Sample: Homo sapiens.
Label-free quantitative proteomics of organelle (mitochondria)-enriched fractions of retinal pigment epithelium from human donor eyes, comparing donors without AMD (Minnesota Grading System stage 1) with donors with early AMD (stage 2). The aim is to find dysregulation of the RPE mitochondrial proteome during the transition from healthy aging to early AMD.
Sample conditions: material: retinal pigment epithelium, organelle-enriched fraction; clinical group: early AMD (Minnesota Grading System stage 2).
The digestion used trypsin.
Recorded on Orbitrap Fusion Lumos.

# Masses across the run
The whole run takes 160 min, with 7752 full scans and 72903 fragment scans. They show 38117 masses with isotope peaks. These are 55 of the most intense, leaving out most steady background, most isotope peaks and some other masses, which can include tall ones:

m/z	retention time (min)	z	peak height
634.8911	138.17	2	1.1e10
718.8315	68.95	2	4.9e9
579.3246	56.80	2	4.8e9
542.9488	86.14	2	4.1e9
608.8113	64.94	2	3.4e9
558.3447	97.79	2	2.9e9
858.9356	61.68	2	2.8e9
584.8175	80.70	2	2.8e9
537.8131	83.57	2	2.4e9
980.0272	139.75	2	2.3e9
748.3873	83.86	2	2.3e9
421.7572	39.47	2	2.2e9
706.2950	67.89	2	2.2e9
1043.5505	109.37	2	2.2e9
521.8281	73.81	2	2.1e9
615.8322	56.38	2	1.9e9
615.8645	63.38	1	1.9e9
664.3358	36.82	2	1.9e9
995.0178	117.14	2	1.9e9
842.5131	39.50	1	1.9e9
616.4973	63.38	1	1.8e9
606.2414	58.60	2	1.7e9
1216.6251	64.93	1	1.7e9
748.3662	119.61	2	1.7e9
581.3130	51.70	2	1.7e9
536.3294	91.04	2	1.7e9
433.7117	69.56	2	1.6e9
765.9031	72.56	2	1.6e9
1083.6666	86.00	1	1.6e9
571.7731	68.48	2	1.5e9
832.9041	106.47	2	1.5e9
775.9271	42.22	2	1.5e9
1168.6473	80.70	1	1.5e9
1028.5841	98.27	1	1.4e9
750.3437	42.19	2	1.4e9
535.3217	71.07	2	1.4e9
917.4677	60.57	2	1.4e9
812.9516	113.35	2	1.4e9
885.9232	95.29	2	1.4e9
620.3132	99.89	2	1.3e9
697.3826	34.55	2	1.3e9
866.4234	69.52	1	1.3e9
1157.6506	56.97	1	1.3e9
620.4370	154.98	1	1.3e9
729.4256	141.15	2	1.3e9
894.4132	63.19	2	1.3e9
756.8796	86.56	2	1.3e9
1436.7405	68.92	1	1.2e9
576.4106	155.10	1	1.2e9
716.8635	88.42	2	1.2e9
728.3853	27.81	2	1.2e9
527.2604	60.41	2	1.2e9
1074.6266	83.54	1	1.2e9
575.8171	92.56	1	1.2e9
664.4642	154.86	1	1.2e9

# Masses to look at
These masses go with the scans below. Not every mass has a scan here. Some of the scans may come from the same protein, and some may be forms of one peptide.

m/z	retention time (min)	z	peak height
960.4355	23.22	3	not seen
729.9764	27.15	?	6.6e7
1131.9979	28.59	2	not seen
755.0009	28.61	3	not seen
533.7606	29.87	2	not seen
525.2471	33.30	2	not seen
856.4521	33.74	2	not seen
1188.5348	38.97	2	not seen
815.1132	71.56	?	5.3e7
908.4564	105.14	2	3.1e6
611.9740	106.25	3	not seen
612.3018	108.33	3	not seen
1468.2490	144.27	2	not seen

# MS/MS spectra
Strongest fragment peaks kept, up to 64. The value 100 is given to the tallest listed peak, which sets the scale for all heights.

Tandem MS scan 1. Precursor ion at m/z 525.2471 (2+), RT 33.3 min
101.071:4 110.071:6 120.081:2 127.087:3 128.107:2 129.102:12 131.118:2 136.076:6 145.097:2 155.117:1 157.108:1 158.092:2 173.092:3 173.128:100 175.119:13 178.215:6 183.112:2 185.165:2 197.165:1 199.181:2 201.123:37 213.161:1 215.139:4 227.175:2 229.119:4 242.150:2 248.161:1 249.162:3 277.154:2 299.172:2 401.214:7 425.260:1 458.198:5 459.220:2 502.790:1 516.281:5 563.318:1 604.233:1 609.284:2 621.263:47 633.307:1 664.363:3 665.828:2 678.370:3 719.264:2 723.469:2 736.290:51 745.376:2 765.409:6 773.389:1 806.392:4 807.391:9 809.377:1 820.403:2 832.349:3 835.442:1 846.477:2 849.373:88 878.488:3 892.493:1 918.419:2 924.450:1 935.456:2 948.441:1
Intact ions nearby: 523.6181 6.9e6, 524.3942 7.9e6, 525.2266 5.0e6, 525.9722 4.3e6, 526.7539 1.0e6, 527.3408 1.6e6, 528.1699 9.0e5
Leading candidate: TVIDYN(-17.03)GER
ID confidence: likely, 70%
Matched peaks: y1 +R (175.119) | y4 +N(-17.03)GE (458.198) | y5 +Y (621.263) | y6 +D (736.290) | y7 +I (849.373) | y8 +V (948.441) | b2 +TV (201.123) | y1-H2O (157.108) | y1-NH3 (158.092) | y5-NH3 (604.233) | y6-NH3 (719.264) | y7-NH3 (832.349) | b2-H2O (183.112) | a2 (173.128) | internal VI-CO (185.165) | internal VI (213.161) | internal ID (229.119) | immonium Y (136.076)

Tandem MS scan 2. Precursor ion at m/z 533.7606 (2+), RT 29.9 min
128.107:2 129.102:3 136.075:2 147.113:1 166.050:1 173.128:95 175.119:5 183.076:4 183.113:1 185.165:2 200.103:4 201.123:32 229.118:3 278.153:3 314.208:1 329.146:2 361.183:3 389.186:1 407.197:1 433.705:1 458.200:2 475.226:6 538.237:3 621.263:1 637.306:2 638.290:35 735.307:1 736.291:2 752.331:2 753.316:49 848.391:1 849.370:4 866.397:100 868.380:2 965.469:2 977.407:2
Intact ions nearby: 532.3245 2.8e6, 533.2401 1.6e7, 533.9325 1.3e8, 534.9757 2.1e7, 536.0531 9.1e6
Leading candidate: TVIDYNGER
ID confidence: confident, 99%
Matched peaks: y1 +R (175.119) | y3 +GE (361.183) | y4 +N (475.226) | y5 +Y (638.290) | y6 +D (753.316) | y7 +I (866.397) | y7++ (433.705) | y8 +V (965.469) | b2 +TV (201.123) | b3 +I (314.208) | y4-NH3 (458.200) | y5-NH3 (621.263) | y6-H2O (735.307) | y6-NH3 (736.291) | y7-H2O (848.391) | y7-NH3 (849.370) | b2-H2O (183.113) | a2 (173.128) | internal ID (229.118) | immonium Y (136.075)

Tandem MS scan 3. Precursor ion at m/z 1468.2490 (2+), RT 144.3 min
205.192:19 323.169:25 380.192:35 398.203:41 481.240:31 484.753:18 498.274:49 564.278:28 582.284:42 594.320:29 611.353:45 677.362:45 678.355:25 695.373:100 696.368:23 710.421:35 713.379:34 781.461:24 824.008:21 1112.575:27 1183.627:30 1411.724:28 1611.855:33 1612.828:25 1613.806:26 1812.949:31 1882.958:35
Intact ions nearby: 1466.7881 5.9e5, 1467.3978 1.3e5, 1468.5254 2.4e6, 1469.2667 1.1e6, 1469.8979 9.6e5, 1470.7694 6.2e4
Leading candidate: TGPAATTLPDGAAAESLVESSEVAVIGFFK
ID confidence: probable, 90%
Matched peaks: y4 (498.274) | y5 +I (611.353) | y6 +V (710.421) | y7 +A (781.461) | y11 (1183.627) | y13 +VE (1411.724) | y15 +SL (1611.855) | y18 +AAE (1882.958) | b5 (398.203) | b8 +TTL (713.379) | y5-NH3 (594.320) | b5-H2O (380.192) | b6-H2O (481.240) | b7-H2O (582.284) | b8-H2O (695.373)

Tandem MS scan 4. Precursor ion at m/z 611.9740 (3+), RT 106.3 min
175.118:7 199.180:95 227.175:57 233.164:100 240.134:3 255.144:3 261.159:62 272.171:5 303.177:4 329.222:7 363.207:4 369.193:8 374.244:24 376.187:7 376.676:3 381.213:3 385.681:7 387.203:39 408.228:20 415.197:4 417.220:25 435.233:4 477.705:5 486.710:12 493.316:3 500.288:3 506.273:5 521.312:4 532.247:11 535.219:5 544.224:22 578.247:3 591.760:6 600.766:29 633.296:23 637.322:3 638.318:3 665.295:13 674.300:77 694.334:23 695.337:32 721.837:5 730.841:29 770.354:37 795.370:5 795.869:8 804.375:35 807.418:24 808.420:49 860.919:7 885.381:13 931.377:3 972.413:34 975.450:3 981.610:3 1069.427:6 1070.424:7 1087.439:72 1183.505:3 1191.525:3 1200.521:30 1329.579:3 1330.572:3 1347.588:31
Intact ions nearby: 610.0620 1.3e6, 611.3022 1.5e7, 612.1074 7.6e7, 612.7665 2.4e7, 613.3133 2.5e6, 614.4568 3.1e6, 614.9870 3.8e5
Leading candidate: ILFIFIDSDHTDNQR
ID confidence: confident, 99%
Matched peaks: y1 +R (175.118) | y2 +Q (303.177) | y3 +N (417.220) | y4 +D (532.247) | y5 +T (633.296) | y6 +H (770.354) | y6++ (385.681) | y7 +D (885.381) | y8 +S (972.413) | y8++ (486.710) | y9 +D (1087.439) | y9++ (544.224) | y10 +I (1200.521) | y10++ (600.766) | y11 +F (1347.588) | y11++ (674.300) | y12++ +I (730.841) | y13++ +F (804.375) | y14++ +L (860.919) | b2 +IL (227.175) | b3 +F (374.244) | y6-H2O++ (376.676) | y8-H2O++ (477.705) | y9-H2O (1069.427) | y9-H2O++ (535.219) | y10-NH3 (1183.505) | y10-H2O++ (591.760) | y11-H2O (1329.579) | y11-NH3 (1330.572) | y11-H2O++ (665.295) | y12-H2O++ (721.837) | y13-H2O++ (795.370) | y13-NH3++ (795.869) | a2 (199.180) | internal LF-CO (233.164) | internal LF (261.159) | internal FID (376.187) | internal FIF (408.228) | internal LFIF (521.312) | y9-H2O isotope (1070.424)

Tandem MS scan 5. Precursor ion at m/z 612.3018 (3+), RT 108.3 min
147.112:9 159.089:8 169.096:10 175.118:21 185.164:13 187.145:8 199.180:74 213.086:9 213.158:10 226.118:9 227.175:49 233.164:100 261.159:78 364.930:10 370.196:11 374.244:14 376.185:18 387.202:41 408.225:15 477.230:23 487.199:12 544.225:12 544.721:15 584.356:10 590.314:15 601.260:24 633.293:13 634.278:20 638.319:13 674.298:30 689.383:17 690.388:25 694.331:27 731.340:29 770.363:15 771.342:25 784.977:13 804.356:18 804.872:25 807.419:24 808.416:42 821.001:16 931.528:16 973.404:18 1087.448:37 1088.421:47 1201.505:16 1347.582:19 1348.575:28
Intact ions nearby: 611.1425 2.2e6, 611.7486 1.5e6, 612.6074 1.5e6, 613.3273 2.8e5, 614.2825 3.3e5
Leading candidate: ILFIFIDSDHTDN(+0.98)QR
ID confidence: possible, 45%
Also possible: ILFIFIDSDHTDNQ(+0.98)R (possible, 40%)
The peaks do not settle the modification site.
Matched peaks for the first candidate: y1 +R (175.118) | y5 (634.278) | y6 +H (771.342) | y8 +SD (973.404) | y8++ (487.199) | y9 +D (1088.421) | y9++ (544.721) | y10 +I (1201.505) | y10++ (601.260) | y11 +F (1348.575) | y12++ +I (731.340) | y13++ +F (804.872) | b2 +IL (227.175) | b3 +F (374.244) | b8-H2O (931.528) | a2 (199.180) | internal FID (376.185) | internal FIF (408.225)

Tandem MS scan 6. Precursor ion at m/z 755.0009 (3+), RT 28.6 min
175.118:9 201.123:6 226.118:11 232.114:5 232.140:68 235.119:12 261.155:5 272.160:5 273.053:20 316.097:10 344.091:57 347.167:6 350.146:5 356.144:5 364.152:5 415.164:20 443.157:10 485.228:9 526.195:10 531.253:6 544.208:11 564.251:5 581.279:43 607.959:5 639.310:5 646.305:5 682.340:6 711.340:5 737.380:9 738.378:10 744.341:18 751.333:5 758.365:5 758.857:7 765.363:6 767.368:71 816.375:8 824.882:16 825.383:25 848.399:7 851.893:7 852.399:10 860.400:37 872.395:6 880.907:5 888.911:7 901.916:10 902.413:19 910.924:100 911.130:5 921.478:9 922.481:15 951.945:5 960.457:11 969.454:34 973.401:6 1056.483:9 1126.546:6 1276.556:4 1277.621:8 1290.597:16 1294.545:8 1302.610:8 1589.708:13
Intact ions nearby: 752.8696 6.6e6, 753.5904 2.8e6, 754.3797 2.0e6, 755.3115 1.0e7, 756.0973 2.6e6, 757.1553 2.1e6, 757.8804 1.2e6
Leading candidate: C(+39.99)EAVTADSRPHSPQYPHDGR
ID confidence: likely, 75%
Matched peaks: y1 +R (175.118) | y2 +G (232.140) | y3 +D (347.167) | y5 +PH (581.279) | y6 +Y (744.341) | y7 +Q (872.395) | y8 +P (969.454) | y8++ (485.228) | y9 +S (1056.483) | y11 +PH (1290.597) | y13++ +SR (767.368) | y14++ +D (824.882) | y15++ +A (860.400) | y16++ +T (910.924) | y17++ +V (960.457) | b2 +C(+39.99)E (273.053) | b3 +A (344.091) | b4 +V (443.157) | b5 +T (544.208) | b9 (973.401) | b12 +PHS (1294.545) | y5-NH3 (564.251) | y13-H2O++ (758.365) | y13-NH3++ (758.857) | y14-NH3++ (816.375) | y15-NH3++ (851.893) | y16-H2O++ (901.916) | y16-NH3++ (902.413) | y17-NH3++ (951.945) | b5-H2O (526.195) | b14-H2O++ (751.333) | a3 (316.097) | a4 (415.164) | internal VT (201.123) | internal PQ (226.118) | internal PH (235.119) | internal AVT (272.160) | internal PHD (350.146) | y14++ isotope (825.383) | y15-NH3++ isotope (852.399)

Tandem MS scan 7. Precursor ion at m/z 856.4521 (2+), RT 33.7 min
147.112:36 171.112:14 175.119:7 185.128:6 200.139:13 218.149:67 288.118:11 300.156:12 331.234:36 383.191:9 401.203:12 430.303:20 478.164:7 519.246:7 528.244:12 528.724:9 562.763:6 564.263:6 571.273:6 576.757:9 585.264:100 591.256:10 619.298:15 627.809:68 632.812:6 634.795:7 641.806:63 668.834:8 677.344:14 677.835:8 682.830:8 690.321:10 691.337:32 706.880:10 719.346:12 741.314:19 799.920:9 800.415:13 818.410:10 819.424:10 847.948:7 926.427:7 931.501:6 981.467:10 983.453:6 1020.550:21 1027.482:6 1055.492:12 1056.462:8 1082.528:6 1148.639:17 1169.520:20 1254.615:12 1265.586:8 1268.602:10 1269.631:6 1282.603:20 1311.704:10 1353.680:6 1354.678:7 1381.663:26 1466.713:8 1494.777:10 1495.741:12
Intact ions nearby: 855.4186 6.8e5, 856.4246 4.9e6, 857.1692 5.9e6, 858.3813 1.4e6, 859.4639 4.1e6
Leading candidate: LGETYKD(-18.01)HENIVIAK
ID confidence: probable, 85%
Matched peaks: y1 +K (147.112) | y2 +A (218.149) | y3 +I (331.234) | y4 +V (430.303) | y9 (1020.550) | y10 +K (1148.639) | y11 +Y (1311.704) | y12++ +T (706.880) | y14++ +GE (799.920) | b2 +LG (171.112) | b3 +E (300.156) | b4 +T (401.203) | b5 +Y (564.263) | b8 +KD(-18.01)H (926.427) | b9 +E (1055.492) | b9++ (528.244) | b10 +N (1169.520) | b10++ (585.264) | b11 +I (1282.603) | b11++ (641.806) | b12 +V (1381.663) | b12++ (691.337) | b13 +I (1494.777) | y2-H2O (200.139) | b4-H2O (383.191) | b10-NH3++ (576.757) | b11-NH3 (1265.586) | b12-NH3++ (682.830) | a9 (1027.482) | a11 (1254.615) | a12 (1353.680) | precursor-NH3++ (847.948) | internal IA (185.128) | internal GET (288.118) | internal D(-18.01)HEN (478.164) | y14++ isotope (800.415) | a12 isotope (1354.678)

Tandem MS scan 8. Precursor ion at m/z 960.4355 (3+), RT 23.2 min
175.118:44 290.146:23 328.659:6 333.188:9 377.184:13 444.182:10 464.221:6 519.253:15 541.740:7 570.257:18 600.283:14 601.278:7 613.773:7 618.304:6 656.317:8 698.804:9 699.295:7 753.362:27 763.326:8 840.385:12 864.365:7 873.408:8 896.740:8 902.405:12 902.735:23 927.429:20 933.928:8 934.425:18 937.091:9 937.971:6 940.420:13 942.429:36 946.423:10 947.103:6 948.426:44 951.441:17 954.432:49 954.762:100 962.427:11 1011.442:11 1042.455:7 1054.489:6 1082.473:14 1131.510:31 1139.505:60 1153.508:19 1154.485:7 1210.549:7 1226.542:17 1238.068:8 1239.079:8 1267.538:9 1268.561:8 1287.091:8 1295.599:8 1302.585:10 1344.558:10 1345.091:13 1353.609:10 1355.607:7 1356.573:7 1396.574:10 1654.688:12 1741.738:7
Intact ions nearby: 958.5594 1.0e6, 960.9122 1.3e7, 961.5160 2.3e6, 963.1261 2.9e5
Leading candidate: GRC(+57.02)EAVTADSRPHSPQYPHDGRDDR
ID confidence: possible, 60%
Matched peaks: y1 +R (175.118) | y2 +D (290.146) | y5 +GRD (618.304) | y11 (1355.607) | b20++ (1131.510) | b22++ +GR (1238.068) | b23++ +D (1295.599) | y5-H2O (600.283) | y5-NH3 (601.278) | y16-H2O++ (951.441) | b17-NH3++ (948.426) | b23-NH3++ (1287.091) | precursor-H2O+++ (954.432) | precursor-NH3+++ (954.762) | internal DGRD (444.182)
Probable co-eluting peptide: SPEGPREEEAAGGEEESPDSSPHGEASR (3+, m/z 960.74): y3 (333.188) | y5 (519.253) | y7 (753.362) | y9 (927.429) | b9 (1011.442) | y10 (1042.455) | b10 (1082.473) | y11 (1139.505) | b11 (1153.508) | y12 (1226.542) | b16 (1654.688)

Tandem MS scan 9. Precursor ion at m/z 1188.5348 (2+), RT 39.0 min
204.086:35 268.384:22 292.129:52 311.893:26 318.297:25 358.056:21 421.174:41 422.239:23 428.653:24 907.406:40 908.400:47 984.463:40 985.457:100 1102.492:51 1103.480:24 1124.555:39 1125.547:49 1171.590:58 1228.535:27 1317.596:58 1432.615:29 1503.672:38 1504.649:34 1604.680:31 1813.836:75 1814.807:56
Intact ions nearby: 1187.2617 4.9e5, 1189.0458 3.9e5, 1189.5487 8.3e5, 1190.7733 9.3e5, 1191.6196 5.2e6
Leading candidate: YQEAAPNVAN(+0.98)NTGPHAASC(+57.02)FGAK
ID confidence: probable, 90%
Matched peaks: y4 (422.239) | y11 (1102.492) | y13 +NT (1317.596) | y14 +N(+0.98) (1432.615) | y15 +A (1503.672) | y18 +PNV (1813.836) | y18++ (907.406) | b2 +YQ (292.129) | b3 +E (421.174)

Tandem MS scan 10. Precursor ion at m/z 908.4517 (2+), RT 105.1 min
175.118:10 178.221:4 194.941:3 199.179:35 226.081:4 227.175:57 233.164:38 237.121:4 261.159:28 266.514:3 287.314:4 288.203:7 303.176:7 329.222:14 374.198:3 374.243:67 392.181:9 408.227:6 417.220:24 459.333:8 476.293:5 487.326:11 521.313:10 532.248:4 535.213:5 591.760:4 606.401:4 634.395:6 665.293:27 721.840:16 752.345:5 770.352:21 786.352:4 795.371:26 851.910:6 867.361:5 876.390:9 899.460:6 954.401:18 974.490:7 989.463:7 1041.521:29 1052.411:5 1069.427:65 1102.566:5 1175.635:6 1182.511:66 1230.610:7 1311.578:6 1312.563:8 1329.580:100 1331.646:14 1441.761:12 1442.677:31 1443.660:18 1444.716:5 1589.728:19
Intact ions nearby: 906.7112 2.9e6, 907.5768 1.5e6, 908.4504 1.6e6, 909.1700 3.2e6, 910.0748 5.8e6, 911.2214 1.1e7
Relative to scan 4, this peptide measures about 18.01 Da lighter. Shared peaks include scan 4's b2, b3, y1, y2, y3, y4 and y6. Shifted by that mass, divided by the ion's charge: scan 4's y7 to 867.361, y8 to 954.401, y9 to 1069.427, y9++ to 535.213, y10 to 1182.511.
Leading candidate: ILFIFIDSD(-18.01)HTDNQR
ID confidence: probable, 85%
Matched peaks: y1 +R (175.118) | y2 +Q (303.176) | y3 +N (417.220) | y4 +D (532.248) | y6 +HT (770.352) | y7 +D(-18.01) (867.361) | y8 +S (954.401) | y9 +D (1069.427) | y9++ (535.213) | y10 +I (1182.511) | y10++ (591.760) | y11 +F (1329.580) | y11++ (665.293) | y12++ +I (721.840) | y13 +F (1589.728) | y13++ (795.371) | y14++ +L (851.910) | b2 +IL (227.175) | b3 +F (374.243) | b4 +I (487.326) | b5 +F (634.395) | y6-H2O (752.345) | y9-NH3 (1052.411) | y11-H2O (1311.578) | y11-NH3 (1312.563) | a2 (199.179) | a4 (459.333) | a5 (606.401) | internal LF-CO (233.164) | internal LF (261.159) | internal FIF (408.227) | internal LFIF (521.313)

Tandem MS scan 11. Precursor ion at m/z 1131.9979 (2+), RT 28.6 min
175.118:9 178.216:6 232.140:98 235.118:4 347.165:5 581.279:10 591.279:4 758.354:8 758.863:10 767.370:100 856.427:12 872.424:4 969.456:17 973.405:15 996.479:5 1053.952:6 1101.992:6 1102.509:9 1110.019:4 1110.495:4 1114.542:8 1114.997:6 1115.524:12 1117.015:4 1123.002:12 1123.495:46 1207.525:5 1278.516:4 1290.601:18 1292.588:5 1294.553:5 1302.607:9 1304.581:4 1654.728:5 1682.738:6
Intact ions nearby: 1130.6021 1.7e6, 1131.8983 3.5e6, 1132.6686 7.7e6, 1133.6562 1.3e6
Leading candidate: C(+39.99)EAVTADSRPHSPQYPHDGR
ID confidence: unlikely, 35%
Matched peaks: y1 +R (175.118) | y2 +G (232.140) | y3 +D (347.165) | y5 +PH (581.279) | y8 +PQY (969.456) | y11 +PHS (1290.601) | y13++ +SR (767.370) | b9 (973.405) | b11 +PH (1207.525) | b12 +S (1294.553) | b15 +PQY (1682.738) | y13-NH3++ (758.863) | a15 (1654.728) | precursor-H2O++ (1123.002) | precursor-NH3++ (1123.495) | internal PH (235.118)

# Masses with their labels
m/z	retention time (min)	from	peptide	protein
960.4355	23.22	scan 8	GRC(+57.02)EAVTADSRPHSPQYPHDGRDDR (uncertain)	TYRP1, if the peptide is right
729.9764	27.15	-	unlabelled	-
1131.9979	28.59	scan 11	C(+39.99)EAVTADSRPHSPQYPHDGR (only a guess)	TYRP1, if the peptide is right
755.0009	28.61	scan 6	C(+39.99)EAVTADSRPHSPQYPHDGR (uncertain)	TYRP1, if the peptide is right
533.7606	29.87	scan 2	TVIDYNGER	P4HB
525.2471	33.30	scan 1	TVIDYN(-17.03)GER (uncertain)	P4HB, if the peptide is right
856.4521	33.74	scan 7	LGETYKD(-18.01)HENIVIAK	P4HB
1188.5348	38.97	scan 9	YQEAAPNVAN(+0.98)NTGPHAASC(+57.02)FGAK	CTNND1
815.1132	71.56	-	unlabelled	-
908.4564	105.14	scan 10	ILFIFIDSD(-18.01)HTDNQR	P4HB
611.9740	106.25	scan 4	ILFIFIDSDHTDNQR	P4HB
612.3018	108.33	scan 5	ILFIFIDSDHTDN(+0.98)QR (site uncertain)	P4HB
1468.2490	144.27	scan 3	TGPAATTLPDGAAAESLVESSEVAVIGFFK	P4HB

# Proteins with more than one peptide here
- Scans 2, 3, 4, 5, 7 and 10: 4 peptides of Protein disulfide-isomerase (P4HB, P07237). These scans cover residues 133-162, 286-300, 410-424 and 453-461 of its 508 residues. Scan 1 may belong here too.